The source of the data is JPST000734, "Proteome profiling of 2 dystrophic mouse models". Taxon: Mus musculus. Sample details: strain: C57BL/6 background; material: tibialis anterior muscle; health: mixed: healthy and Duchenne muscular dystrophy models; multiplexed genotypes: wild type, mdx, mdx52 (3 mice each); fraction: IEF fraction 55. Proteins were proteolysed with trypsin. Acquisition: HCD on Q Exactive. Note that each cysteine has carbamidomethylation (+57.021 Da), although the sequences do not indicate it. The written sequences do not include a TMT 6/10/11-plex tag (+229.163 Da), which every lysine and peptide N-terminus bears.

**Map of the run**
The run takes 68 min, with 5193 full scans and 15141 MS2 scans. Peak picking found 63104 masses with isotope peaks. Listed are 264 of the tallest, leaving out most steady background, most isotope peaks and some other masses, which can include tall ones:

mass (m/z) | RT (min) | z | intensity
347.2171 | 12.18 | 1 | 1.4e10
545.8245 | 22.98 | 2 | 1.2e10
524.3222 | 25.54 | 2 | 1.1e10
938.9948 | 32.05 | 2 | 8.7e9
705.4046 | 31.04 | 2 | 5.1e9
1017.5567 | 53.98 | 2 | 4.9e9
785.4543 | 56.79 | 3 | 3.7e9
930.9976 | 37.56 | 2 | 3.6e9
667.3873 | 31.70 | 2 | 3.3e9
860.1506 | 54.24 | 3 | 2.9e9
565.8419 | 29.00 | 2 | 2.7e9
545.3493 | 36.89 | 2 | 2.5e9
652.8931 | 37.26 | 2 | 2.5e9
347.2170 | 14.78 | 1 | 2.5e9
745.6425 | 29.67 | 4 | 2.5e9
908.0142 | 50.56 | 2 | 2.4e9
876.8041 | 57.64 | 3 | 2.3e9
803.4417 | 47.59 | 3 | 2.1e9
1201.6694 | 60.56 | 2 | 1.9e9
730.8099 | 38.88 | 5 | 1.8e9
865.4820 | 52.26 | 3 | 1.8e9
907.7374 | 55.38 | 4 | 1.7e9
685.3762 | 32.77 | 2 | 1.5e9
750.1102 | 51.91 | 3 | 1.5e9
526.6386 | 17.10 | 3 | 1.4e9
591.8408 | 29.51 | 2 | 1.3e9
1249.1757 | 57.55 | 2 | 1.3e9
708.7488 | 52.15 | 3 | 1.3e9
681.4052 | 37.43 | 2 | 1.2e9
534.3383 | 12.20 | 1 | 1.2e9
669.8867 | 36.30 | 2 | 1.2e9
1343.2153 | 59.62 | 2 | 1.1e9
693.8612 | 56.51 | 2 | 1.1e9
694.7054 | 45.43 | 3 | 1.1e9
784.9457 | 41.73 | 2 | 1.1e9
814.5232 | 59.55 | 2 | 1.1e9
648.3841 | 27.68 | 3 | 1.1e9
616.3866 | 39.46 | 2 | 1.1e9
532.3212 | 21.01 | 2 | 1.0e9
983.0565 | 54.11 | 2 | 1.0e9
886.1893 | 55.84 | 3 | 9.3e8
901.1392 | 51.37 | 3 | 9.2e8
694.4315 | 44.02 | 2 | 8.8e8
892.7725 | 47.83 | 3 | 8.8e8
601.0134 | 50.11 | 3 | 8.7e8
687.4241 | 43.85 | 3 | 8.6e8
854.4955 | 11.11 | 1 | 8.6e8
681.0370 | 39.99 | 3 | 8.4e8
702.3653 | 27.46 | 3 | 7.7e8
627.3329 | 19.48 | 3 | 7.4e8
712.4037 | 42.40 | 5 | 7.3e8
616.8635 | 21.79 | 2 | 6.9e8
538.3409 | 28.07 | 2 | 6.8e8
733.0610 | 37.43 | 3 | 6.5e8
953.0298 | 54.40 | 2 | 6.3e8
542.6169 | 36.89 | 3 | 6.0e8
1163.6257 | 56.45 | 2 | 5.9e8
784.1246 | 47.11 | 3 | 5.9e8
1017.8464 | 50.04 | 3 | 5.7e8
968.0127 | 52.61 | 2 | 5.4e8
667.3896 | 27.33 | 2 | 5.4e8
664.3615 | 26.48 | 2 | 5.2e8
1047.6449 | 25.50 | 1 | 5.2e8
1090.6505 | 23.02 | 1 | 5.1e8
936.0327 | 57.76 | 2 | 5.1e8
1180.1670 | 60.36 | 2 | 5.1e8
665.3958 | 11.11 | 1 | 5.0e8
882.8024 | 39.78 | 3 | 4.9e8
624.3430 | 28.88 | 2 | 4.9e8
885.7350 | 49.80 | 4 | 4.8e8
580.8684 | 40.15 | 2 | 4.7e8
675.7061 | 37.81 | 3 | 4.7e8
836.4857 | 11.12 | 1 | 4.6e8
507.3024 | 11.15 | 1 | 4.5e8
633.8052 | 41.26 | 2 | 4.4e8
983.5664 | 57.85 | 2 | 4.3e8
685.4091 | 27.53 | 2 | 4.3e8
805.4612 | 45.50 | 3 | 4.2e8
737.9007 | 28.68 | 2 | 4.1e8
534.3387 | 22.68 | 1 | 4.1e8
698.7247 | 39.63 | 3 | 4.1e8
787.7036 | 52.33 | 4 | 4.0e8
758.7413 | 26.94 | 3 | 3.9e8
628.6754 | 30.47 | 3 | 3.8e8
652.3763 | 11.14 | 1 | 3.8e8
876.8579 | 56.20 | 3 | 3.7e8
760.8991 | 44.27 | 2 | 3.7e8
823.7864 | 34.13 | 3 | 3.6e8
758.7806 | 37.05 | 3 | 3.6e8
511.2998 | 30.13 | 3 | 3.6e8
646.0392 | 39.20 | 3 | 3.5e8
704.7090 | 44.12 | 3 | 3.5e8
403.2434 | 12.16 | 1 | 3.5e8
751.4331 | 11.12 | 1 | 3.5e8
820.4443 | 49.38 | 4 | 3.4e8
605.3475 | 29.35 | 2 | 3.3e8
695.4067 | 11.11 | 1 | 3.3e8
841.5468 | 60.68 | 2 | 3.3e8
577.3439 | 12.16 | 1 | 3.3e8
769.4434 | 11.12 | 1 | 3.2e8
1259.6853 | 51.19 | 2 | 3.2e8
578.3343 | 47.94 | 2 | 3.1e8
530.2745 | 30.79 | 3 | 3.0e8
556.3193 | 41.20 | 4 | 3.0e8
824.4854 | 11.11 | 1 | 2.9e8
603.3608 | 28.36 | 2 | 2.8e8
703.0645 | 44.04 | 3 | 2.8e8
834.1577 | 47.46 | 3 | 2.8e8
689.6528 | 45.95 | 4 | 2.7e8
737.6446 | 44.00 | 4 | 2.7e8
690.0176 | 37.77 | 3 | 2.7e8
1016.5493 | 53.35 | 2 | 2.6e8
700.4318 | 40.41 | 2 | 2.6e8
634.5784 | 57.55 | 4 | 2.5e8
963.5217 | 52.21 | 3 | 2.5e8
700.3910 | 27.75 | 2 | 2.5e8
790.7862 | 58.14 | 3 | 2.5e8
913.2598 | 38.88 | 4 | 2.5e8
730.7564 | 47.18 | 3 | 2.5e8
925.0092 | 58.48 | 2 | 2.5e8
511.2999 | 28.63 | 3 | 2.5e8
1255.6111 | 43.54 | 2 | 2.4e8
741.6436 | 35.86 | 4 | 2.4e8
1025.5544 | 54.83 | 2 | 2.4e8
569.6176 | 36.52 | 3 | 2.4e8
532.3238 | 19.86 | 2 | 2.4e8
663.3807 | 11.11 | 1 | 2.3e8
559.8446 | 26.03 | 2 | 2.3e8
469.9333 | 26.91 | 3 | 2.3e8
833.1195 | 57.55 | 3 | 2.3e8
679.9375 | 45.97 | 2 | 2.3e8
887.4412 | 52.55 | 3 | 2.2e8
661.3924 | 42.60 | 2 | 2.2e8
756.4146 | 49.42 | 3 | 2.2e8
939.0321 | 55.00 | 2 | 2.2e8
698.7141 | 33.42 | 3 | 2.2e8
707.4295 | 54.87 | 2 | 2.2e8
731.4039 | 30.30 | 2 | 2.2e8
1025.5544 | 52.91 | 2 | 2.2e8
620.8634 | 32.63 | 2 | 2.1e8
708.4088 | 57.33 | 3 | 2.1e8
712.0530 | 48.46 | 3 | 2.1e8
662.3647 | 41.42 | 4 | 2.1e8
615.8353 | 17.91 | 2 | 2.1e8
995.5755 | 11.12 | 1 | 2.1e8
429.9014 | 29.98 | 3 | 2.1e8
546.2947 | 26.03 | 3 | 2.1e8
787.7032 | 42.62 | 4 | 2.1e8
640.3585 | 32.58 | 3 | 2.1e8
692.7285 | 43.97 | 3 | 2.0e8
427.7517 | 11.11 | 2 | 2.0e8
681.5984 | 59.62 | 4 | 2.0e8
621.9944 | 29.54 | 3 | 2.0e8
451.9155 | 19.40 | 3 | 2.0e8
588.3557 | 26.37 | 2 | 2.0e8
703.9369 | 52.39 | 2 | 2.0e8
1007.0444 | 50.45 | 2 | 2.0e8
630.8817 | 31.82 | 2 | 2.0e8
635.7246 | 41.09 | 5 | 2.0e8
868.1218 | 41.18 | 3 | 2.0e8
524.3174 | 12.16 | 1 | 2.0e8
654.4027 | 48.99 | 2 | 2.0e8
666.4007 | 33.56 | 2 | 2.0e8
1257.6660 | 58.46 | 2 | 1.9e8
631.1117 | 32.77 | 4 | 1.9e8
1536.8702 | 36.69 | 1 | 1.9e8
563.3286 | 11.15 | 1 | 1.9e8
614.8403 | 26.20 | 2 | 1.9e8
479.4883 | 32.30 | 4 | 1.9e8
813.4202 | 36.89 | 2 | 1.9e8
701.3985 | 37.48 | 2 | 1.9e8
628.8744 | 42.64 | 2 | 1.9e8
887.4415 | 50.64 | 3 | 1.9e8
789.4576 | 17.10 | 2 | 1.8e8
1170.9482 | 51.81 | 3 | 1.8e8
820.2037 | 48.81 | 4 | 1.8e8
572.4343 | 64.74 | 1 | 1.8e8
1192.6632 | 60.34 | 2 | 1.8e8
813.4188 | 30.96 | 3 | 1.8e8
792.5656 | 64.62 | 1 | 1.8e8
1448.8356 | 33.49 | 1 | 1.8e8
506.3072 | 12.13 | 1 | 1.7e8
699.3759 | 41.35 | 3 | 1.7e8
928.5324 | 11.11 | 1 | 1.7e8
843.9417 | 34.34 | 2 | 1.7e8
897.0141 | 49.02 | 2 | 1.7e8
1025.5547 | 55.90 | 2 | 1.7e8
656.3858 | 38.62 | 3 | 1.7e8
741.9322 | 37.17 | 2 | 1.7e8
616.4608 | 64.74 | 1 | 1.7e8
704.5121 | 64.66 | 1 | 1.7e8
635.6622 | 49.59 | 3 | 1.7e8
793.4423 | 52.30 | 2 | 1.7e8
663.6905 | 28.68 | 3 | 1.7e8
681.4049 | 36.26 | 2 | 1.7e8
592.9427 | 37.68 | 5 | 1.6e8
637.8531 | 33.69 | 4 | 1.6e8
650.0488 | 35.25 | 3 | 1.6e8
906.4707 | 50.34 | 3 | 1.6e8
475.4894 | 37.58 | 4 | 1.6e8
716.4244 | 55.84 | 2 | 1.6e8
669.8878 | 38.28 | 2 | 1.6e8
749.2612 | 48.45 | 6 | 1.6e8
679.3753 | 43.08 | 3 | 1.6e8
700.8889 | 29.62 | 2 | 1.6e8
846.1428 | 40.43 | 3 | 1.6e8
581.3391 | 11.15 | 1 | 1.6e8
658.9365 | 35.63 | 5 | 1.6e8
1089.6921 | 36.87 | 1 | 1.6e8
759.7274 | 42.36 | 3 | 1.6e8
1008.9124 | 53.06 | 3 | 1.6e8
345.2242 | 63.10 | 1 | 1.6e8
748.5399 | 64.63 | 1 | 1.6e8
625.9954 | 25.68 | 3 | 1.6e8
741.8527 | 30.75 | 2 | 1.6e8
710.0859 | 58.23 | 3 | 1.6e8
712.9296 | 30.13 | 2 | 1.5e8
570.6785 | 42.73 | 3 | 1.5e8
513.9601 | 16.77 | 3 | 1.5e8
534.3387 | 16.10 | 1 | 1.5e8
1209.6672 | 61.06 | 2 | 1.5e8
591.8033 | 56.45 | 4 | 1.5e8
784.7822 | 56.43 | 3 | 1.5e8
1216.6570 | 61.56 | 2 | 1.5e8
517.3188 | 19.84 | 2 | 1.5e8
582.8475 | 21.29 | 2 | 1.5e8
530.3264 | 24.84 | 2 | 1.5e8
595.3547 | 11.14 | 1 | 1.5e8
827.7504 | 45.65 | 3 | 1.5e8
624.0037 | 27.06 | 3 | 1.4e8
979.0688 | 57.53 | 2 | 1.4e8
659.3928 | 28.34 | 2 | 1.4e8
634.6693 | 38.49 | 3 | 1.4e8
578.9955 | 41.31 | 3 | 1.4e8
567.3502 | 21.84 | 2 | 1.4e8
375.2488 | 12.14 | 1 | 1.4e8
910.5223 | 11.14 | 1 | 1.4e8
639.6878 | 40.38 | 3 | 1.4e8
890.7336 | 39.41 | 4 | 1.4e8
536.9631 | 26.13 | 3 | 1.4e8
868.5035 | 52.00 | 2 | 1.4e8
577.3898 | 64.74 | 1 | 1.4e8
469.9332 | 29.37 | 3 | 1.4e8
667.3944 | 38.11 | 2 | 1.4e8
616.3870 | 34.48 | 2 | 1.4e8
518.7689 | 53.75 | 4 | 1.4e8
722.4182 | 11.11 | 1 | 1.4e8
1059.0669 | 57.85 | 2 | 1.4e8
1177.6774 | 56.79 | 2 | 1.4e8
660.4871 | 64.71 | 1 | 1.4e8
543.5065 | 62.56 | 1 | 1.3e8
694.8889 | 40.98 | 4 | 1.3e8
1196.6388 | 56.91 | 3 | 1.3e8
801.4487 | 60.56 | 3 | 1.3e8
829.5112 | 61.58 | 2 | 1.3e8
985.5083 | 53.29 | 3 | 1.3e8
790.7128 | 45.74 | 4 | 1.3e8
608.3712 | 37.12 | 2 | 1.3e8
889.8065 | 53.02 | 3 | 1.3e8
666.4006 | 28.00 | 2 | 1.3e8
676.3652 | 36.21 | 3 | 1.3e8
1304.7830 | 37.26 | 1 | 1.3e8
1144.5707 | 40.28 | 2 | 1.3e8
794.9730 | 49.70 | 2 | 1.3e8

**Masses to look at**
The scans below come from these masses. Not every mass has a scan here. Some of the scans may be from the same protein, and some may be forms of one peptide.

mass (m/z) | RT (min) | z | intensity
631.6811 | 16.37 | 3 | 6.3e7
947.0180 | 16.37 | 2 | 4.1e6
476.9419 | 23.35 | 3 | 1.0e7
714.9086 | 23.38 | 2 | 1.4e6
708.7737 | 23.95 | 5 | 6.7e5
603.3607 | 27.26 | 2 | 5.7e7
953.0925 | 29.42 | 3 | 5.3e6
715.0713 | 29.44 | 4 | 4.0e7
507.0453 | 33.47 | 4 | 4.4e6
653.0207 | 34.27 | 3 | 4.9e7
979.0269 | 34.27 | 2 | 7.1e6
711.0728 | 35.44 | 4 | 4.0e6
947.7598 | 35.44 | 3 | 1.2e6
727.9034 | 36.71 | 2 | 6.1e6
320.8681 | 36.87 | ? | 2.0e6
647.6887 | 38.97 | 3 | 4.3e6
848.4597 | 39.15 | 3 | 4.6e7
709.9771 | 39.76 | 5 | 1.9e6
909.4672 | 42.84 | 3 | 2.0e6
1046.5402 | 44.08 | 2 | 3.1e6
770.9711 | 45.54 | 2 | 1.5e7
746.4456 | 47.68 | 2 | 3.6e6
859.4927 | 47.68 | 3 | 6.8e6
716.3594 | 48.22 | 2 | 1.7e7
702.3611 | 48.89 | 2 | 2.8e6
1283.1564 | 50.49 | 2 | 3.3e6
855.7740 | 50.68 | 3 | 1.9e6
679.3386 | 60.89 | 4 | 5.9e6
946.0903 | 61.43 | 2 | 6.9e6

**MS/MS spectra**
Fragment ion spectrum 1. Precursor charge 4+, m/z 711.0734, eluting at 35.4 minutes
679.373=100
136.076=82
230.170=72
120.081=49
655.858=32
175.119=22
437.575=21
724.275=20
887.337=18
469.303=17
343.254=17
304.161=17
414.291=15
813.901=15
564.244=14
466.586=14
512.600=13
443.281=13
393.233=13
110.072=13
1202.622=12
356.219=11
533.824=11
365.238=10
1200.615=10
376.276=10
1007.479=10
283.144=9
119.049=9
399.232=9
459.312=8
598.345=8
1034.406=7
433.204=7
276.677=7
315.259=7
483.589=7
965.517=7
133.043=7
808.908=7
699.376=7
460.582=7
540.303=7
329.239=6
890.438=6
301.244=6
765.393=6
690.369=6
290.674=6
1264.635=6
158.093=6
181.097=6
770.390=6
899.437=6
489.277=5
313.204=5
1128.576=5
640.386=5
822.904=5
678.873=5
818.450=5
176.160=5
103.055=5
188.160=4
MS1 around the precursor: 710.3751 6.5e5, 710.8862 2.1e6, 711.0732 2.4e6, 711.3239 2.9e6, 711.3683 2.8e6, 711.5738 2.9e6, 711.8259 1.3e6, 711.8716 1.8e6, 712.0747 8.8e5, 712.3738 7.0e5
Proposed peptides: {"VNHKEEDSCSYFYCMEER": 0.99}
From: Murinoglobulin-1 (Mug1, P28665)
Assigned peaks: Imm-H 110.07, Imm-F 120.08, Imm-C(cam) 133.04, Imm-Y 136.08, y1-NH3 158.09, y1 175.12, intact tag 230.17, b3(2+) 290.67, a1 301.24, y2 304.16, b4(3+) 313.20, b1 329.24, b5(3+) 356.22, b6(3+) 399.23, y3 433.20, b7(3+) 437.58, b2 443.28, b8(3+) 466.59, b4(2+) 469.30, b5(2+) 533.82, y4 564.24, b6(2+) 598.35, b7(2+) 655.86, b8-H2O(2+) 690.37, b8(2+) 699.38, y5 724.28, b9-H2O(2+) 770.39, b10-H2O(2+) 813.90, b10(2+) 822.90, y6 887.34, y7 1034.41

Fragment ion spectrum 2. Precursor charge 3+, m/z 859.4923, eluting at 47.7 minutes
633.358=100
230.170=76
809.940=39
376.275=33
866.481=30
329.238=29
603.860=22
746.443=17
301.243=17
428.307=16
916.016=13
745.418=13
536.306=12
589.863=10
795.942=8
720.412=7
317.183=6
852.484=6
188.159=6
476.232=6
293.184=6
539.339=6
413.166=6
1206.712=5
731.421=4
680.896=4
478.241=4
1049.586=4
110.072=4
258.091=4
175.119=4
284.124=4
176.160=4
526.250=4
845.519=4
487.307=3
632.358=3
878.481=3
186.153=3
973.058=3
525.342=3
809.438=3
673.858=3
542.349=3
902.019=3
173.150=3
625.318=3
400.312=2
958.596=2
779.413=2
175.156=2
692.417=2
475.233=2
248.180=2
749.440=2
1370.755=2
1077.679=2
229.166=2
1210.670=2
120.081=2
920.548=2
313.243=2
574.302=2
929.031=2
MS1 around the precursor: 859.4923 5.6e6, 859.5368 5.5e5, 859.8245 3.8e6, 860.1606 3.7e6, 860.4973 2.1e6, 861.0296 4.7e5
Proposed peptides: {"VVYEKEPGEELVIPCK": 0.99}
From: Interleukin-1 receptor accessory protein (Il1rap, Q61730)
Assigned peaks: intact tag 230.17, internal-PC 258.09, internal-EPG 284.12, a1 301.24, y3(2+) 317.18, b1 329.24, y1 376.28, a2 400.31, internal-EPGE 413.17, b2 428.31, internal-EK 487.31, internal-PGEEL 526.25, y2 536.31, b5(2+) 539.34, b6(2+) 603.86, internal-PGEELV 625.32, y3 633.36, b8(2+) 680.90, a4 692.42, b4 720.41, b9(2+) 745.42, y4 746.44, internal-VYEK 749.44, internal-YEKE 779.41, b10(2+) 809.94, b11(2+) 866.48, b12(2+) 916.02, y12(2+) 929.03, y6 958.60, b5 1077.68, b6 1206.71, y10 1370.76

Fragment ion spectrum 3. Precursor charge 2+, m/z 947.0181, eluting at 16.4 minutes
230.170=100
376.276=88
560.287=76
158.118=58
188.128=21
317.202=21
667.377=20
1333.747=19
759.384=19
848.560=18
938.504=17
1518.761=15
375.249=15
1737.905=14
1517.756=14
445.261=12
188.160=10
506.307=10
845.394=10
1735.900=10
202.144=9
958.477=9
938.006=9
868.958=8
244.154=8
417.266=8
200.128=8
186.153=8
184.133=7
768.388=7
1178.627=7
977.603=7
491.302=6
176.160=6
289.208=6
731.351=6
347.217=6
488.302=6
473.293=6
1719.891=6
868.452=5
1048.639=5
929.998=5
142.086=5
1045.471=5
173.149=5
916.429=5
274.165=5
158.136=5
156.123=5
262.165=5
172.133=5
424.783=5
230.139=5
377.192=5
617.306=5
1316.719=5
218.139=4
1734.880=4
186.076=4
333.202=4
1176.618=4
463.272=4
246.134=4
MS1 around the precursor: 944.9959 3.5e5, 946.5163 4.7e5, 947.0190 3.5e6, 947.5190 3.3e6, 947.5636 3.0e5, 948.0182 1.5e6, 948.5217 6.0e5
Proposed peptides: {"SQDGNNAEKDK": 0.99}
From: SH3 and cysteine-rich domain-containing protein 3 (Stac3, Q8BZ71)
Assigned peaks: intact tag 230.17, a1 289.21, b1 317.20, y1 376.28, a2 417.27, b2 445.26, y2-H2O 473.29, y2 491.30, b3 560.29, b4 617.31, y8(2+) 667.38, b5 731.35, b10(2+) 759.38, b6 845.39, y3 848.56, b7 916.43, parent-H2O(2+) 938.01, parent-NH3(2+) 938.50, y4 977.60, b8 1045.47, y5 1048.64, y8-NH3 1316.72, y8 1333.75, b10 1517.76, b10 iso1 1518.76

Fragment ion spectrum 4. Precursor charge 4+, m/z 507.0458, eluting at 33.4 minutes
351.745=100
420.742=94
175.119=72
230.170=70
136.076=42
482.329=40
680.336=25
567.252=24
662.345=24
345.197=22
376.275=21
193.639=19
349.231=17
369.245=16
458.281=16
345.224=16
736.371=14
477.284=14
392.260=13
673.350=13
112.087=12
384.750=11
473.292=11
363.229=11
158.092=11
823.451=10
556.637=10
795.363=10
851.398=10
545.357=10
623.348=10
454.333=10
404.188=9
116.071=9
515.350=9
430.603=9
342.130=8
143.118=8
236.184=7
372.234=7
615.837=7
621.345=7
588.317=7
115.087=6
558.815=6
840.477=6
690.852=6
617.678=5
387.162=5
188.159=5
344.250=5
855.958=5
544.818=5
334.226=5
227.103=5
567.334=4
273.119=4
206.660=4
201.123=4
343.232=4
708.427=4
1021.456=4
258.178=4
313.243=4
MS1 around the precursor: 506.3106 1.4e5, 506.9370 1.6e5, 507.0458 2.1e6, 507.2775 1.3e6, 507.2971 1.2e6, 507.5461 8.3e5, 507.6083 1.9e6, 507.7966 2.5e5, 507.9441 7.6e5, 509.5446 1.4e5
Proposed peptides: {"DLYDDKDGLRK": 0.99}
From: Splicing factor 3A subunit 3 (Sf3a3, Q9D554)
Assigned peaks: Imm-R-NH3 112.09, Imm-Y 136.08, intact tag 230.17, y2-NH3(2+) 258.18, y4-NH3(2+) 343.23, b1 345.20, y4(2+) 351.75, y1 376.28, y6(3+) 392.26, y7(3+) 430.60, b2 458.28, y2-NH3 515.35, internal-DDK 588.32, b3 621.35, b7(2+) 662.35, b8(2+) 690.85, b4 736.37, b5 851.40
Likely interfering peptide: RLPEDLYNDR [z=3] - y1 175.12, y3 404.19, y4 567.25, y5 680.34, y6 795.36, b5 840.48, y8 1021.46

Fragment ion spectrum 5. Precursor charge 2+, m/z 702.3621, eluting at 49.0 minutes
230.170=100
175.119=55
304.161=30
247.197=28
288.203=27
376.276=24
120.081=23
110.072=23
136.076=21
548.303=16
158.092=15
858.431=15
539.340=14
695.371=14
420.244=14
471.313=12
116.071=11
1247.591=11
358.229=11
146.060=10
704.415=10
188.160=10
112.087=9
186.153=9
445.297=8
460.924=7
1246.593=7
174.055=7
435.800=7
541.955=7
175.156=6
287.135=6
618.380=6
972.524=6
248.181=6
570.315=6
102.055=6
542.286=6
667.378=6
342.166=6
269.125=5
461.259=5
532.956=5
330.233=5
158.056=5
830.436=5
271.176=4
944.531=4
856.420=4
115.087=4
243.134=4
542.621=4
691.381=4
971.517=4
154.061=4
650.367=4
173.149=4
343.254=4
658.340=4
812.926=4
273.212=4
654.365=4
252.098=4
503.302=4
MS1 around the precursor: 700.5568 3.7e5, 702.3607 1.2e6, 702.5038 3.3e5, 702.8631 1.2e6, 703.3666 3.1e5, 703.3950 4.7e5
Proposed peptides: {"W[Trp->Kynurenin]QFYLEER": 0.90}
From: Inactive ADP-ribosyltransferase ARH2 (Adprhl1, Q8BGK2)
Assigned peaks: Imm-E 102.06, Imm-R-NH3 112.09, Imm-F 120.08, Imm-Y 136.08, y1-NH3 158.09, y1 175.12, intact tag 230.17, y2-NH3 287.14, y2 304.16, b1 420.24, b2 548.30, a3 667.38, b3 695.37, a4 830.44, y6 856.42, b4 858.43, b5 971.52

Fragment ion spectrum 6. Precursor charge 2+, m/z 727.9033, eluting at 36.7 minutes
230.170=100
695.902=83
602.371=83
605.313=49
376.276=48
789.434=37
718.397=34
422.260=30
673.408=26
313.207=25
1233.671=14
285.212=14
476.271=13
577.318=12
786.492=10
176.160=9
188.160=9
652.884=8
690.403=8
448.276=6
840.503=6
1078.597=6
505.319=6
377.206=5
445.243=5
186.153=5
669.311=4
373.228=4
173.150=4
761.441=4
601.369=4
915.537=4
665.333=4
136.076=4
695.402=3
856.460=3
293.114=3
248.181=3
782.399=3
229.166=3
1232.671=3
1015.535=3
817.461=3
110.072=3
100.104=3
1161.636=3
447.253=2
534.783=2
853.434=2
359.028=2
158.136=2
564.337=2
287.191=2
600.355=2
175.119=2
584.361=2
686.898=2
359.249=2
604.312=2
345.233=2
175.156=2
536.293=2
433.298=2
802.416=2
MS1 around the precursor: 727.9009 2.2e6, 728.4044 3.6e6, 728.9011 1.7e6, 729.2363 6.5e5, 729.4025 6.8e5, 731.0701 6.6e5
Proposed peptides: {"M[Oxidation]YELAPEK": 0.99}
From: Phosphatidylinositol-glycan-specific phospholipase D (Gpld1, O70362)
Assigned peaks: Imm-Y 136.08, intact tag 230.17, y1-NH3 359.25, y1 376.28, b1 377.21, b2-CH4SO 476.27, y2 505.32, y3-H2O 584.36, y3 602.37, b3-CH4SO 605.31, b3 669.31, y4 673.41, parent-CH4SO(2+) 695.90, b4-CH4SO 718.40, b4 782.40, y5 786.49, b5-CH4SO 789.43, b5 853.43, y6 915.54, b7-CH4SO 1015.54, y7 1078.60

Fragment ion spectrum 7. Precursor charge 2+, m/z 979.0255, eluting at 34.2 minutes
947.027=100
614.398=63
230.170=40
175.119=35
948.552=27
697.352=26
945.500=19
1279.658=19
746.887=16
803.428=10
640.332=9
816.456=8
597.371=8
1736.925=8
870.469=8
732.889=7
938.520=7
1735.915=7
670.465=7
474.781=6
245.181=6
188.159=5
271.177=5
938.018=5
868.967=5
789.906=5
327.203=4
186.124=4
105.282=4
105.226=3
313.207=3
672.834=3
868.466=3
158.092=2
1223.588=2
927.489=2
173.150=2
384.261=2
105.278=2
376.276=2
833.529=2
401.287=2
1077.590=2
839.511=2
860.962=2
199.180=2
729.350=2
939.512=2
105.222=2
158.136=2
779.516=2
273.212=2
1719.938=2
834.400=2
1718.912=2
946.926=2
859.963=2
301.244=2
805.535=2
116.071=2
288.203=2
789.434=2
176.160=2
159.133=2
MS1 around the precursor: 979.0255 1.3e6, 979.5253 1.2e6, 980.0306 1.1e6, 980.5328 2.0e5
Proposed peptides: {"M[Oxidation]KYDESDNVLIR": 0.99}
From: Mitochondrial import inner membrane translocase subunit TIM44 (Timm44, O35857)
Assigned peaks: y1-NH3 158.09, y1 175.12, intact tag 230.17, y2-NH3 271.18, y2 288.20, internal-NVL 327.20, y3-NH3 384.26, y3 401.29, y5-NH3 597.37, y5 614.40, b2-CH4SO 670.47, b8(2+) 729.35, y7 816.46, b3-CH4SO 833.53, y8-H2O 927.49, y8 945.50, parent-CH4SO(2+) 947.03, b4-CH4SO 948.55, y10 1223.59, b7-CH4SO 1279.66

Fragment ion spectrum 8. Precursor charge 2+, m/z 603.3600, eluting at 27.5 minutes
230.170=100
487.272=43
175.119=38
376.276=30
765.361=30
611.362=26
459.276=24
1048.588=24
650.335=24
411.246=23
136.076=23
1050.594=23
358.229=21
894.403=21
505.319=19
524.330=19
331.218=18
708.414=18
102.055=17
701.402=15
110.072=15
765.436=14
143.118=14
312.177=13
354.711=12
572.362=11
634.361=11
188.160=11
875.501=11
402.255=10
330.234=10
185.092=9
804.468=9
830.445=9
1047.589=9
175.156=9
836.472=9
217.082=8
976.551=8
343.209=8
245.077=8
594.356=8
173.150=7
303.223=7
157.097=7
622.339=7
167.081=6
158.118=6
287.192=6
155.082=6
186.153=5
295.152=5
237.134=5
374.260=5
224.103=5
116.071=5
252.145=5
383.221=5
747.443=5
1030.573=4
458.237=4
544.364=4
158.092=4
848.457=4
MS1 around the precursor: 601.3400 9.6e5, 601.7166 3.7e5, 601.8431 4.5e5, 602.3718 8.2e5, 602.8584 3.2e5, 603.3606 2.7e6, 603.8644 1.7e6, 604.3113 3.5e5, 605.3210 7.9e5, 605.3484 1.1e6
Proposed peptides: {"TAGLEEK": 0.99}
From: Importin-5 (Ipo5, Q8BKC5) (or a close relative)
Assigned peaks: Imm-E 102.06, intact tag 230.17, a1 303.22, b1 331.22, a2 374.26, y1 376.28, b2 402.26, b3 459.28, y2 505.32, a4 544.36, b4 572.36, parent-H2O(2+) 594.36, y3 634.36, b5 701.40, y4 747.44, y5 804.47, b6 830.45, y6 875.50

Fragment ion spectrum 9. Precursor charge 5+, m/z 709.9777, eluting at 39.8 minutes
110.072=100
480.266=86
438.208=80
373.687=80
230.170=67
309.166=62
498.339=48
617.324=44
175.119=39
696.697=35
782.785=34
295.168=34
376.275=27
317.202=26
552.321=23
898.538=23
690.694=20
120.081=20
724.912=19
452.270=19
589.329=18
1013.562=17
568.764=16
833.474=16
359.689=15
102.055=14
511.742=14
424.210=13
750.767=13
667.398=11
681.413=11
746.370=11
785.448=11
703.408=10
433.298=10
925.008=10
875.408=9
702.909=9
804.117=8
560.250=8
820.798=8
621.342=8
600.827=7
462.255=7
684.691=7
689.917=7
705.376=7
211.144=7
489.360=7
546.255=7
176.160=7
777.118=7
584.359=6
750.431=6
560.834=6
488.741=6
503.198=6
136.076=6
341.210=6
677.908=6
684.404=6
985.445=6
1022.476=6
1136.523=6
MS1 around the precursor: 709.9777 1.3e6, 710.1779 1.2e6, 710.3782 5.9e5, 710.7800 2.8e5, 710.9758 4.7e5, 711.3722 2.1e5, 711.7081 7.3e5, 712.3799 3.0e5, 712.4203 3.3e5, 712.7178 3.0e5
Proposed peptides: {"SYHEEFNPPKEPM[Oxidation]KDDITGEPLIR": 0.99}
From: Adenylate kinase 2, mitochondrial (Ak2, Q9WTP6)
Assigned peaks: Imm-E 102.06, Imm-H 110.07, Imm-F 120.08, Imm-Y 136.08, y1 175.12, internal-PL 211.14, intact tag 230.17, b3(2+) 309.17, b1 317.20, b4(2+) 373.69, b5(2+) 438.21, a2 452.27, b2-H2O 462.26, b2 480.27, y4 498.34, b6(2+) 511.74, b7-NH3(2+) 560.25, b7(2+) 568.76, internal-PKE 584.36, a3 589.33, b3 617.32, internal-PPKE 681.41, y6 684.40, b4 746.37, y7 785.45, y17(3+) 804.12, b5 875.41, y8 898.54, y9 1013.56, b6 1022.48, b7 1136.52

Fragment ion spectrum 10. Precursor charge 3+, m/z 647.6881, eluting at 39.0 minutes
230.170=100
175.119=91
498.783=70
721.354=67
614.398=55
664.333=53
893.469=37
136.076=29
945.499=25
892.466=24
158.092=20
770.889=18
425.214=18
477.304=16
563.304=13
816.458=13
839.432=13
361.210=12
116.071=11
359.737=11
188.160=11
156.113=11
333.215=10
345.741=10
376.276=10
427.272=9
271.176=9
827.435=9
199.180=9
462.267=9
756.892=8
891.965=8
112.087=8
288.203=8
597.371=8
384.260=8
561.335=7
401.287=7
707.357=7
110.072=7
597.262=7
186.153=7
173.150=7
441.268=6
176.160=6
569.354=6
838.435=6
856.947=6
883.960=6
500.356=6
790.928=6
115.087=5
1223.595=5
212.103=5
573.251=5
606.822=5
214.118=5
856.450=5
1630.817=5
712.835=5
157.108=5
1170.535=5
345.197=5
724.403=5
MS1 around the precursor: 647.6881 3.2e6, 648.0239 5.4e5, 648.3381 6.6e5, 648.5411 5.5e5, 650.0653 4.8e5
Compared with scan 7, this peptide measures about 15.99 Da lighter. Shared peaks include that scan's y1, y2, y3, y5, y7, y8 and y10. Moved by the same mass, divided by the ion's charge: that scan's b8(2+) to 721.35.
Proposed peptides: {"MKYDESDNVLIR": 0.99}
From: Mitochondrial import inner membrane translocase subunit TIM44 (Timm44, O35857)
Assigned peaks: Imm-R-NH3 112.09, Imm-Y 136.08, y1-H2O 157.11, y1-NH3 158.09, y1 175.12, internal-NV 214.12, intact tag 230.17, y2-NH3 271.18, y2 288.20, a1 333.22, b2(2+) 359.74, b1 361.21, y3-NH3 384.26, y3 401.29, b3(2+) 441.27, b4(2+) 498.78, y4 500.36, b5(2+) 563.30, y5-NH3 597.37, b6(2+) 606.82, y5 614.40, b7(2+) 664.33, b8-NH3(2+) 712.84, b8(2+) 721.35, b9(2+) 770.89, y11(2+) 790.93, y7 816.46, b10(2+) 827.44, y8 945.50, y10 1223.60

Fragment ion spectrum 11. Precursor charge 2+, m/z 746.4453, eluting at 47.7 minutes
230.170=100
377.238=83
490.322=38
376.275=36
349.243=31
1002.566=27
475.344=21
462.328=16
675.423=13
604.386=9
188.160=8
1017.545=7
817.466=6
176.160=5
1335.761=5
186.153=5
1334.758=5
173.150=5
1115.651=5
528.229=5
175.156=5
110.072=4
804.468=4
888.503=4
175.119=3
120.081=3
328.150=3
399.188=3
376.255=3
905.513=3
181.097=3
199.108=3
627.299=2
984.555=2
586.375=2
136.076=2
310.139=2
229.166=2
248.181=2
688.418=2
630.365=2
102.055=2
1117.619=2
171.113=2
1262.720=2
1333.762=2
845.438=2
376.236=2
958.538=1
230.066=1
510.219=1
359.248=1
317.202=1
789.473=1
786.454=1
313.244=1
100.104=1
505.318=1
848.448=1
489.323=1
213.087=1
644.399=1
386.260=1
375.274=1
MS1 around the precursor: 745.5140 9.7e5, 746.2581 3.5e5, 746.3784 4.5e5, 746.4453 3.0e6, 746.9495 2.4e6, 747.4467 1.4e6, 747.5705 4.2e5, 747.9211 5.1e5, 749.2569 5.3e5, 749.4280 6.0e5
Proposed peptides: {"FLPTEAEVK": 0.99}
From: Formin-like protein 3 (Fmnl3, Q6ZPF4)
Assigned peaks: Imm-E 102.06, Imm-F 120.08, internal-PT-CO 171.11, internal-PT-H2O 181.10, internal-PT 199.11, intact tag 230.17, internal-PTE-H2O 310.14, internal-PTE 328.15, a1 349.24, y1-NH3 359.25, y1 376.28, b1 377.24, internal-PTEA 399.19, a2 462.33, y2 475.34, b2 490.32, internal-PTEAE 528.23, y3-H2O 586.38, y3 604.39, internal-PTEAEV 627.30, y4 675.42, b4 688.42, y5-H2O 786.45, a5 789.47, y5 804.47, b5 817.47, b6 888.50, y6 905.51, y7-H2O 984.56, y7 1002.57, b7 1017.55, y8 1115.65

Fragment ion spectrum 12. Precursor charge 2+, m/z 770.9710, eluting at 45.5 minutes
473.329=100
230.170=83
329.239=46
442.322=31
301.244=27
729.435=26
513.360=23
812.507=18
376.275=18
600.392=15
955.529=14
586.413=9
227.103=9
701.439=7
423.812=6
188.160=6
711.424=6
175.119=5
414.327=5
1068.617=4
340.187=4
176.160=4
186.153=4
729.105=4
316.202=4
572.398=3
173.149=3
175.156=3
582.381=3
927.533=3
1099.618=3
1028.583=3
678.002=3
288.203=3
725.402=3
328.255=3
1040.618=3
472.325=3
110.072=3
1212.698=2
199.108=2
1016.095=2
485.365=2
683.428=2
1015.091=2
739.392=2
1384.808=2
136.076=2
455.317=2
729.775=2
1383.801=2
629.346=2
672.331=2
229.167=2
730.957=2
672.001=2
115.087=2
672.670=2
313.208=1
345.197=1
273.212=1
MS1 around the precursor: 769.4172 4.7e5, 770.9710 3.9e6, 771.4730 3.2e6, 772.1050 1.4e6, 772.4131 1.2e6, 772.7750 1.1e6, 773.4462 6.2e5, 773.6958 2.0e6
Proposed peptides: {"VLASEPEIPK": 0.99}
From: Adenylate kinase 2, mitochondrial (Ak2, Q9WTP6)
Assigned peaks: internal-EP-CO 199.11, internal-EP 227.10, intact tag 230.17, a1 301.24, b1 329.24, internal-PEI 340.19, y1 376.28, a2 414.33, b2 442.32, y2-H2O 455.32, y2 473.33, a3 485.37, b3 513.36, a4 572.40, b4-H2O 582.38, y3 586.41, b4 600.39, a5 701.44, b5-H2O 711.42, b5 729.44, y5 812.51, a7 927.53, b7 955.53, y7 1028.58, a8 1040.62, b8 1068.62, y8 1099.62, y9 1212.70

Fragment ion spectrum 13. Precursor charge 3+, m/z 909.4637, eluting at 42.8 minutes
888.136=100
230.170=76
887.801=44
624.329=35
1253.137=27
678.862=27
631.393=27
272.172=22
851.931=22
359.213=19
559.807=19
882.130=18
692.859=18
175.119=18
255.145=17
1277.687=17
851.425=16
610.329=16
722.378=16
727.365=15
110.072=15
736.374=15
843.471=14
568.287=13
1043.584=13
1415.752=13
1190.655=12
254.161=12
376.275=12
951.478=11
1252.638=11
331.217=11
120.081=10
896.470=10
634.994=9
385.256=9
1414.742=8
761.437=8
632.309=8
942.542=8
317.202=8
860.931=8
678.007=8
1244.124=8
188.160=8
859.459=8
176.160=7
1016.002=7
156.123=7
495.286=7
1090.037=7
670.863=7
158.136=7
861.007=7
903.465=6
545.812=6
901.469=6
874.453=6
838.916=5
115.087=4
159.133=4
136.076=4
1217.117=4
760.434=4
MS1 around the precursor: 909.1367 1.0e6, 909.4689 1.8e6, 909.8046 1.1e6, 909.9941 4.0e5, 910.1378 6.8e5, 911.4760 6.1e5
Proposed peptides: {"ESGEKEEHSFTVM[Oxidation]EFVLPR with an M+1 precursor": 0.90}
From: Murinoglobulin-1 (Mug1, P28665)
Assigned peaks: Imm-H 110.07, Imm-F 120.08, y1 175.12, intact tag 230.17, y2-H2O 254.16, y2-NH3 255.15, y2 272.17, a1 331.22, b1 359.21, y3 385.26, b5(2+) 495.29, b6(2+) 559.81, b7(2+) 624.33, y5 631.39, b4 632.31, b8(2+) 692.86, b9-H2O(2+) 727.37, b9(2+) 736.37, y6 760.43, y6 iso1 761.44, y7-CH4SO 843.47, b11-H2O(2+) 851.43, b11-H2O(2+) iso1 851.93, parent-CH4SO(3+) 887.80, parent-CH4SO(3+) iso1 888.14, parent-NH3(3+) 903.47, y8-CH4SO 942.54, y9-CH4SO 1043.58, y10-CH4SO 1190.66, y11-CH4SO 1277.69, y12-CH4SO 1414.74, y12-CH4SO iso1 1415.75

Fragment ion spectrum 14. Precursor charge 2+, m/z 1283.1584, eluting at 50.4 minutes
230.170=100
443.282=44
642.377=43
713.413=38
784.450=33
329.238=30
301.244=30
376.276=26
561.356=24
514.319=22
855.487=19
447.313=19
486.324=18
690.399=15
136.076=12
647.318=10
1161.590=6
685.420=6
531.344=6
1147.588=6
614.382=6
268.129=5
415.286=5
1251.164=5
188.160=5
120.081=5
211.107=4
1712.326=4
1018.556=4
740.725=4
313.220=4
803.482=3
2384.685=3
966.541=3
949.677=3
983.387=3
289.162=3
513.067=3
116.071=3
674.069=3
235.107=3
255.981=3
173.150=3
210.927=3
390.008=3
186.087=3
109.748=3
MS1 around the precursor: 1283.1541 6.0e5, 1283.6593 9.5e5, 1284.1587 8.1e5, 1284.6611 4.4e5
Proposed peptides: {"VNAQAAAYEYM[Oxidation]AAYIENAK": 0.99}
From: COP9 signalosome complex subunit 5 (Cops5, O35864)
Assigned peaks: Imm-Y 136.08, internal-NA 186.09, intact tag 230.17, internal-AY 235.11, a1 301.24, b1 329.24, y1 376.28, a2 415.29, b2 443.28, y2 447.31, a3 486.32, b3 514.32, y3 561.36, a4 614.38, b4 642.38, a5 685.42, y4 690.40, b5 713.41, b6 784.45, y5 803.48, b7 855.49, y6 966.54, b8 1018.56, b9 1147.59, parent-CH4SO(2+) 1251.16

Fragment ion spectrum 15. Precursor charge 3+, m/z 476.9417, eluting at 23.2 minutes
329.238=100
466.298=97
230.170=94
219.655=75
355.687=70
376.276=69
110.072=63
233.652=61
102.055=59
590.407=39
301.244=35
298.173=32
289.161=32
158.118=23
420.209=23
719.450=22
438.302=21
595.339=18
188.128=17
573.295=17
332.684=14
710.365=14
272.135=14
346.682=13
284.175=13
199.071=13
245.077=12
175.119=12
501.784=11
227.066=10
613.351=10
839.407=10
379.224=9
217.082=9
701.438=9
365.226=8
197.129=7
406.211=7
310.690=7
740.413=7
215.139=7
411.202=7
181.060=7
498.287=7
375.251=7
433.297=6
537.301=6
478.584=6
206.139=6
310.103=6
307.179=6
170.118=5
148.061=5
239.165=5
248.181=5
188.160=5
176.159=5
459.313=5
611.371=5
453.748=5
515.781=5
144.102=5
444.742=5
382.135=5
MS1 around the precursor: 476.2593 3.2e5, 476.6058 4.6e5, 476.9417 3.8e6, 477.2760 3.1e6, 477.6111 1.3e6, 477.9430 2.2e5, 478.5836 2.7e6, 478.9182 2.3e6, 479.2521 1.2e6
Proposed peptides: {"VHEN[Deamidated]EITK": 0.99}
From: Decorin (Dcn, P28654)
Assigned peaks: Imm-E 102.06, Imm-H 110.07, internal-IT-H2O 197.13, internal-IT 215.14, internal-EN[Deamidated]-CO 217.08, internal-EN[Deamidated]-H2O 227.07, intact tag 230.17, b2(2+) 233.65, y2(2+) 239.17, internal-EN[Deamidated] 245.08, b3(2+) 298.17, a1 301.24, b1 329.24, b4-H2O(2+) 346.68, b4(2+) 355.69, y1 376.28, internal-HEN[Deamidated] 382.14, b5-H2O(2+) 411.20, b5(2+) 420.21, a2 438.30, y2-H2O 459.31, b2 466.30, y3 590.41, b3 595.34, y4-H2O 701.44, b4 710.37, y4 719.45, b5 839.41

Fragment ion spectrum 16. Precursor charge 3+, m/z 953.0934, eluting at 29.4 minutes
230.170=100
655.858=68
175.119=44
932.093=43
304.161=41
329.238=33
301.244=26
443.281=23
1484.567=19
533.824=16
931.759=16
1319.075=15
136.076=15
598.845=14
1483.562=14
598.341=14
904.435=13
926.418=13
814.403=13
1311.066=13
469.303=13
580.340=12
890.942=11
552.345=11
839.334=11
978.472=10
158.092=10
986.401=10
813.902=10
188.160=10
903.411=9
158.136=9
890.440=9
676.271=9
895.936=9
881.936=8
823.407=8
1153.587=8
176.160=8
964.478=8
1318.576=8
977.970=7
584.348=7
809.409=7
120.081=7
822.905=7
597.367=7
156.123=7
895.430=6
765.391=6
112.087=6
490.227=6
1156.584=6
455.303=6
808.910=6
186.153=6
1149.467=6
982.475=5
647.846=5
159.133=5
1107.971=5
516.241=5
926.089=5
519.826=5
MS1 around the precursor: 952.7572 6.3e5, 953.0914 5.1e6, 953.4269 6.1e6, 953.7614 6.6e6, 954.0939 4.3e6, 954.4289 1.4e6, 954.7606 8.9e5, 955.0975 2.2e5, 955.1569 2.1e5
Relative to scan 1, the neutral mass is about 15.99 Da heavier. The peaks in common include that scan's b2, b4(2+), b5(2+), b6(2+), b7(2+), b10(2+), y1 and y2.
Proposed peptides: {"VNHKEEDSCSYFYCM[Oxidation]EER": 0.99}
From: Murinoglobulin-1 (Mug1, P28665)
Assigned peaks: Imm-R-NH3 112.09, Imm-F 120.08, Imm-Y 136.08, y1-NH3 158.09, y1 175.12, intact tag 230.17, a1 301.24, y2 304.16, b1 329.24, b2 443.28, b4(2+) 469.30, y4-CH4SO 516.24, b5(2+) 533.82, a3 552.35, b3 580.34, b6(2+) 598.34, b6(2+) iso1 598.85, b7(2+) 655.86, y5-CH4SO 676.27, b10-H2O(2+) 813.90, b10-H2O(2+) iso1 814.40, b10(2+) 822.91, b10(2+) iso1 823.41, y6-CH4SO 839.33, b11-H2O(2+) 895.43, b11-H2O(2+) iso1 895.94, b11(2+) 904.44, parent-CH4SO(3+) 931.76, parent-CH4SO(3+) iso1 932.09, b12(2+) 977.97, b12(2+) iso1 978.47, y7-CH4SO 986.40, y8-CH4SO 1149.47, y11-CH4SO 1483.56, y11-CH4SO iso1 1484.57

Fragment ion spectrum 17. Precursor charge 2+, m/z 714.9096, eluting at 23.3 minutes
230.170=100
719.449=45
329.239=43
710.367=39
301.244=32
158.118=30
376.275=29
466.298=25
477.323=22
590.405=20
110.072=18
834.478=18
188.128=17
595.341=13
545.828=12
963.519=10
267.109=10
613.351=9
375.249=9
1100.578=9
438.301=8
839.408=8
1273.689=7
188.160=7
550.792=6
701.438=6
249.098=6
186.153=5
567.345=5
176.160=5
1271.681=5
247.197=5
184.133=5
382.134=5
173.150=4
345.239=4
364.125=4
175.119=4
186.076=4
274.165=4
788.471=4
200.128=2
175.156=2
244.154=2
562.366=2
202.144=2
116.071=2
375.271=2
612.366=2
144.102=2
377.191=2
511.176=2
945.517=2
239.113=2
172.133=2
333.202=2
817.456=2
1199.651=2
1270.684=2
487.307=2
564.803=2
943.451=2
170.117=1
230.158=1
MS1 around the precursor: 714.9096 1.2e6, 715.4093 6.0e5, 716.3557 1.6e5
Same neutral mass as scan 15, at another charge and at about the same time. Shared peaks include scan 15's b1, b2, b3, b4, b5, y1, y3 and y4.
Proposed peptides: {"VHEN[Deamidated]EITK": 0.99}
From: Decorin (Dcn, P28654)
Assigned peaks: Imm-H 110.07, intact tag 230.17, internal-HE-CO 239.11, internal-HE-H2O 249.10, internal-HE 267.11, a1 301.24, b1 329.24, internal-HEN[Deamidated]-H2O 364.13, y1 376.28, internal-HEN[Deamidated] 382.13, a2 438.30, b2 466.30, y2 477.32, internal-HEN[Deamidated]E 511.18, y7(2+) 550.79, a3 567.35, y3 590.41, b3 595.34, y4-H2O 701.44, b4 710.37, y4 719.45, y5-NH3 817.46, y5 834.48, b5 839.41, y6-H2O 945.52, y6 963.52, y7 1100.58

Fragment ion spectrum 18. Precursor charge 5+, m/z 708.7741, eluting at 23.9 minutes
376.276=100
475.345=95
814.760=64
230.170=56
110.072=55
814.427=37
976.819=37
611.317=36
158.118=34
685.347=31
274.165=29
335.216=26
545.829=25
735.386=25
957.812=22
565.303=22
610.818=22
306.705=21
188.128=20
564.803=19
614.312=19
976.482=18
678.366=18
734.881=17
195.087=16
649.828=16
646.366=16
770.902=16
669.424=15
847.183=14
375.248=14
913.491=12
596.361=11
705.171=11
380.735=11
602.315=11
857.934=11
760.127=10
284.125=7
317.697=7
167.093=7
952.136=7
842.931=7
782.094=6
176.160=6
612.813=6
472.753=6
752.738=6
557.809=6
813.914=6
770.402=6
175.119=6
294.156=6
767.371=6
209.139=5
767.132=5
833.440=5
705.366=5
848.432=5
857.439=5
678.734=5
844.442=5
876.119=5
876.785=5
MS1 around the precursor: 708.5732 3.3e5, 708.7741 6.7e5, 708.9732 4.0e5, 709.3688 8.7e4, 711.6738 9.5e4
Proposed peptides: {"GEATAERPGEAAVASSPSKANGQEN[Deamidated]GHVK with an M+2 precursor": 0.85, "something else": 0.15}
From: Myristoylated alanine-rich C-kinase substrate (Marcks, P26645)
Assigned peaks: Imm-H 110.07, intact tag 230.17, internal-PGE 284.13, internal-GHV 294.16, y3(2+) 306.71, y4(2+) 335.22, y1 376.28, b7(2+) 472.75, y2 475.35, b10(2+) 614.31, b11(2+) 649.83, y4 669.42, b12(2+) 685.35, b13(2+) 734.88, b13(2+) iso1 735.39, b14(2+) 770.40, b14(2+) iso1 770.90, b15(2+) 813.91, b16-H2O(2+) 848.43, b16(2+) 857.44, b16(2+) iso1 857.93, y6 913.49

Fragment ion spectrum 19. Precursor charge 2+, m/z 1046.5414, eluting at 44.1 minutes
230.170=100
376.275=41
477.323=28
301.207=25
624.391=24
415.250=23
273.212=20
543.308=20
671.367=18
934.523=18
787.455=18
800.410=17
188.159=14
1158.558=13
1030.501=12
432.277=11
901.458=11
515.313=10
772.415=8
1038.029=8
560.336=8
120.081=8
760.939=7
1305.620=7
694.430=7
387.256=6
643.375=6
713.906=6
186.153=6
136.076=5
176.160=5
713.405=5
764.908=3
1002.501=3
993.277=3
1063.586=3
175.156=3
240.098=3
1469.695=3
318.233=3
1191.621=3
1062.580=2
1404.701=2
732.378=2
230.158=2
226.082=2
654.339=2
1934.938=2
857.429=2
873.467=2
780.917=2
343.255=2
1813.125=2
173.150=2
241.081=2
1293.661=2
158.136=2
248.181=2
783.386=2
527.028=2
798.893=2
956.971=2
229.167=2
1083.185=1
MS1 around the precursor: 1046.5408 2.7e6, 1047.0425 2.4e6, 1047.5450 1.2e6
Proposed peptides: {"ANQQETEQFYFTK": 0.99}
From: SLIT-ROBO Rho GTPase-activating protein 2 (Srgap2, Q91Z67)
Assigned peaks: Imm-F 120.08, Imm-Y 136.08, intact tag 230.17, a1 273.21, b1 301.21, y1 376.28, a2 387.26, b2 415.25, y2 477.32, a3 515.31, b3 543.31, y3 624.39, a4 643.38, b4-NH3 654.34, b4 671.37, a5 772.42, b5-NH3 783.39, y4 787.46, b5 800.41, a6 873.47, b6 901.46, y5 934.52, a7 1002.50, b7 1030.50, parent-NH3(2+) 1038.03, y6 1062.58, y6 iso1 1063.59, b8 1158.56, y7 1191.62, b9 1305.62

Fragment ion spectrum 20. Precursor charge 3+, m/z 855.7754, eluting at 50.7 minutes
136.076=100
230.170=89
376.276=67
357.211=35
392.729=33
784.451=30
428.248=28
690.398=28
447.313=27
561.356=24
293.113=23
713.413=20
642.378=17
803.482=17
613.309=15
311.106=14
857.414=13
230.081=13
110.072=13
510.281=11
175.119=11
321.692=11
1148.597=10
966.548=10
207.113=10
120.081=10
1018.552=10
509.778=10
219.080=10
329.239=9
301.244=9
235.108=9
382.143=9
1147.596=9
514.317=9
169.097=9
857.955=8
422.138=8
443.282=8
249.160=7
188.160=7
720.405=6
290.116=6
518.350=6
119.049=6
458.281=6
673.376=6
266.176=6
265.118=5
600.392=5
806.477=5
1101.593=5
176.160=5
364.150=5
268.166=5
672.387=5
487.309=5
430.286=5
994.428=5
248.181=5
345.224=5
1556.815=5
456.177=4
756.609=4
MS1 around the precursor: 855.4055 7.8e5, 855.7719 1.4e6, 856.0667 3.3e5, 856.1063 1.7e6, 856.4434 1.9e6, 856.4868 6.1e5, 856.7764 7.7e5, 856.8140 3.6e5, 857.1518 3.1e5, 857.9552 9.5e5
The same neutral mass as scan 14, at another charge and at about the same time. Recurring here: that scan's b8, b9, y1, y2, y3, y4, y5 and y6.
Proposed peptides: {"VNAQAAAYEYM[Oxidation]AAYIENAK": 0.99}
From: COP9 signalosome complex subunit 5 (Cops5, O35864)
Assigned peaks: Imm-Y 136.08, internal-AY-CO 207.11, internal-M[Oxidation]A 219.08, intact tag 230.17, internal-AY 235.11, internal-YE-CO 265.12, internal-M[Oxidation]AA 290.12, internal-YE 293.11, a1 301.24, internal-YM[Oxidation] 311.11, b1 329.24, internal-AYE 364.15, y1 376.28, internal-YM[Oxidation]A 382.14, y2-NH3 430.29, b2 443.28, y2 447.31, internal-YEY 456.18, b3 514.32, y3 561.36, b4 642.38, y4-H2O 672.39, y4-NH3 673.38, y4 690.40, b5 713.41, b6 784.45, y5 803.48, y6 966.55, b8 1018.55, b9 1147.60, b9 iso1 1148.60

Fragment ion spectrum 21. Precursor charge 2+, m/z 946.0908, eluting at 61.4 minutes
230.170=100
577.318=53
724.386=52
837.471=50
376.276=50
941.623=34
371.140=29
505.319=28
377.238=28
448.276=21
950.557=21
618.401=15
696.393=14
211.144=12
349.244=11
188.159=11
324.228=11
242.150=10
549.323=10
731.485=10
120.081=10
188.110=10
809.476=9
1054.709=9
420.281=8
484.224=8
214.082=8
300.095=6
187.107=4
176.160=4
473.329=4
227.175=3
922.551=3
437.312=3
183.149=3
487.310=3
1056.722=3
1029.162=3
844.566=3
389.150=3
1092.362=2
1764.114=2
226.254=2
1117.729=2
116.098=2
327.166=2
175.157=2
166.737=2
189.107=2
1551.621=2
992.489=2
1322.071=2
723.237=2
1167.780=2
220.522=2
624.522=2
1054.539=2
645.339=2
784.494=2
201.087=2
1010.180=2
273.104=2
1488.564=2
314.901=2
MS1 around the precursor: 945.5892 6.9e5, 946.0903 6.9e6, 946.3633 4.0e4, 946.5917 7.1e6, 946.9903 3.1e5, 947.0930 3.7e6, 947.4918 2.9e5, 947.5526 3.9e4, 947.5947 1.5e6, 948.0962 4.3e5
Proposed peptides: {"FAEFLLPLLIEK": 0.99}
From: MMS19 nucleotide excision repair protein homolog (Mms19, Q9D071)
Assigned peaks: Imm-F 120.08, internal-LP-CO 183.15, internal-AE 201.09, internal-LP 211.14, internal-LL 227.18, intact tag 230.17, internal-LLP 324.23, a1 349.24, y1 376.28, b1 377.24, a2 420.28, internal-LLPL 437.31, b2 448.28, y2-H2O 487.31, y2 505.32, a3 549.32, b3 577.32, y3 618.40, a4 696.39, b4 724.39, y4 731.49, a5 809.48, b5 837.47, y5 844.57, y6 941.62, b6 950.56, y7 1054.71

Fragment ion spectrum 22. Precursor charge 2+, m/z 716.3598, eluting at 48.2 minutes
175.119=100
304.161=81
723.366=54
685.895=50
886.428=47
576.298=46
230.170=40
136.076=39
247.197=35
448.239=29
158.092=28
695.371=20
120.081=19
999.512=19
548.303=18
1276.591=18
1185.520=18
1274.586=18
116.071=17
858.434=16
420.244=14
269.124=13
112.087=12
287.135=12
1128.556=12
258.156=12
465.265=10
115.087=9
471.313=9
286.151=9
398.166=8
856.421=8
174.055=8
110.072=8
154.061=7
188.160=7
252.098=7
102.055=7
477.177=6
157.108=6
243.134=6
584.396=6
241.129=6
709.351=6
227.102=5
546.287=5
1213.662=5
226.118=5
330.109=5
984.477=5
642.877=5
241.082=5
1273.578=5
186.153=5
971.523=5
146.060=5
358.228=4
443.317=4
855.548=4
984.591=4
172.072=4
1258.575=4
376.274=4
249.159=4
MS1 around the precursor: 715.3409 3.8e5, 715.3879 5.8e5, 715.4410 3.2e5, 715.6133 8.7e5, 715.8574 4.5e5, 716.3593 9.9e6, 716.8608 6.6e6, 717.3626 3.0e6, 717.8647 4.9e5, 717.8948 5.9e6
Against scan 5, this peptide measures about 28.00 Da heavier. Recurring here: that scan's y1, y2 and y6. Moved by the same mass: scan 5's b1 to 448.24, b2 to 576.30, b3 to 723.37, b4 to 886.43, b5 to 999.51.
Proposed peptides: {"W[Dioxidation]QFYLEER": 0.90}
From: Inactive ADP-ribosyltransferase ARH2 (Adprhl1, Q8BGK2)
Assigned peaks: Imm-E 102.06, Imm-R-NH3 112.09, Imm-F 120.08, Imm-Y 136.08, y1-H2O 157.11, y1-NH3 158.09, y1 175.12, intact tag 230.17, internal-LE 243.13, y2-H2O 286.15, y2-NH3 287.14, y2 304.16, a1 420.24, b1 448.24, y4 546.29, a2 548.30, b2 576.30, a3 695.37, y5 709.35, b3 723.37, y6 856.42, a4 858.43, b4 886.43, a5 971.52, y7 984.48, b5 999.51, b6 1128.56

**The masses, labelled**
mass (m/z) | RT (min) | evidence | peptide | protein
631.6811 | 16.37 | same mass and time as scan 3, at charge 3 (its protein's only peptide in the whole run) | SQDGNNAEKDK | Stac3 (rests on one peptide)
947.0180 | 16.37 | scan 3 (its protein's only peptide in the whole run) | SQDGNNAEKDK | Stac3 (rests on one peptide)
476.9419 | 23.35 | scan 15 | VHEN[Deamidated]EITK | Dcn
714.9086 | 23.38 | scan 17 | VHEN[Deamidated]EITK | Dcn
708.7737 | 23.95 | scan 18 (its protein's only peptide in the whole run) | GEATAERPGEAAVASSPSKANGQEN[Deamidated]GHVK with an M+2 precursor | Marcks (rests on one peptide)
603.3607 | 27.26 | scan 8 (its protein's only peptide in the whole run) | TAGLEEK | Ipo5 (or a close relative) (rests on one peptide)
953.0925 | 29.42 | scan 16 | VNHKEEDSCSYFYCM[Oxidation]EER | Mug1
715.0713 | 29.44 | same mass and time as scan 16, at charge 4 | VNHKEEDSCSYFYCM[Oxidation]EER | Mug1
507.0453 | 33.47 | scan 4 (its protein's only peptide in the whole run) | DLYDDKDGLRK | Sf3a3 (rests on one peptide)
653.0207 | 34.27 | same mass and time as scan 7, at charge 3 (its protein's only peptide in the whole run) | M[Oxidation]KYDESDNVLIR | Timm44 (rests on one peptide)
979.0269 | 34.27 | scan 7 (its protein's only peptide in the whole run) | M[Oxidation]KYDESDNVLIR | Timm44 (rests on one peptide)
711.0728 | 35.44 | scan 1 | VNHKEEDSCSYFYCMEER | Mug1
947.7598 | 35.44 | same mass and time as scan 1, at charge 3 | VNHKEEDSCSYFYCMEER | Mug1
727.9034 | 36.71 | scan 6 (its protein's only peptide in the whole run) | M[Oxidation]YELAPEK | Gpld1 (rests on one peptide)
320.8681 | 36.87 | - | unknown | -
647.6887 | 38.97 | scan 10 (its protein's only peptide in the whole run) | MKYDESDNVLIR | Timm44 (rests on one peptide)
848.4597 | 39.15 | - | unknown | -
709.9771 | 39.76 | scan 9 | SYHEEFNPPKEPM[Oxidation]KDDITGEPLIR | Ak2
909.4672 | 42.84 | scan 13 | ESGEKEEHSFTVM[Oxidation]EFVLPR with an M+1 precursor | Mug1
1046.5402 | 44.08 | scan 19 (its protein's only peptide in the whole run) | ANQQETEQFYFTK | Srgap2 (rests on one peptide)
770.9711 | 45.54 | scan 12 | VLASEPEIPK | Ak2
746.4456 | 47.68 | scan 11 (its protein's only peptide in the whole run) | FLPTEAEVK | Fmnl3 (rests on one peptide)
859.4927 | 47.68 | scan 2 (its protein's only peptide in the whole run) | VVYEKEPGEELVIPCK | Il1rap (rests on one peptide)
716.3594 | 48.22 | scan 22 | W[Dioxidation]QFYLEER | Adprhl1
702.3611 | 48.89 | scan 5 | W[Trp->Kynurenin]QFYLEER | Adprhl1
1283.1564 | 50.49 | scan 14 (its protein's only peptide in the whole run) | VNAQAAAYEYM[Oxidation]AAYIENAK | Cops5 (rests on one peptide)
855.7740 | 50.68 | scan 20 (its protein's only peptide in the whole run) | VNAQAAAYEYM[Oxidation]AAYIENAK | Cops5 (rests on one peptide)
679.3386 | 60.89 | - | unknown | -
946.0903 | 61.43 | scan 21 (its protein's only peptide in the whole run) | FAEFLLPLLIEK | Mms19 (rests on one peptide)

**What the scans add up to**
- Scans 1, 13 and 16: 2 peptides of Murinoglobulin-1 (Mug1, P28665). These scans cover residues 210-228 and 413-430 of its 1476 residues.
- Scans 9 and 12: 2 peptides of Adenylate kinase 2, mitochondrial (Ak2, Q9WTP6). These scans cover residues 5-14 and 151-174 of its 239 residues.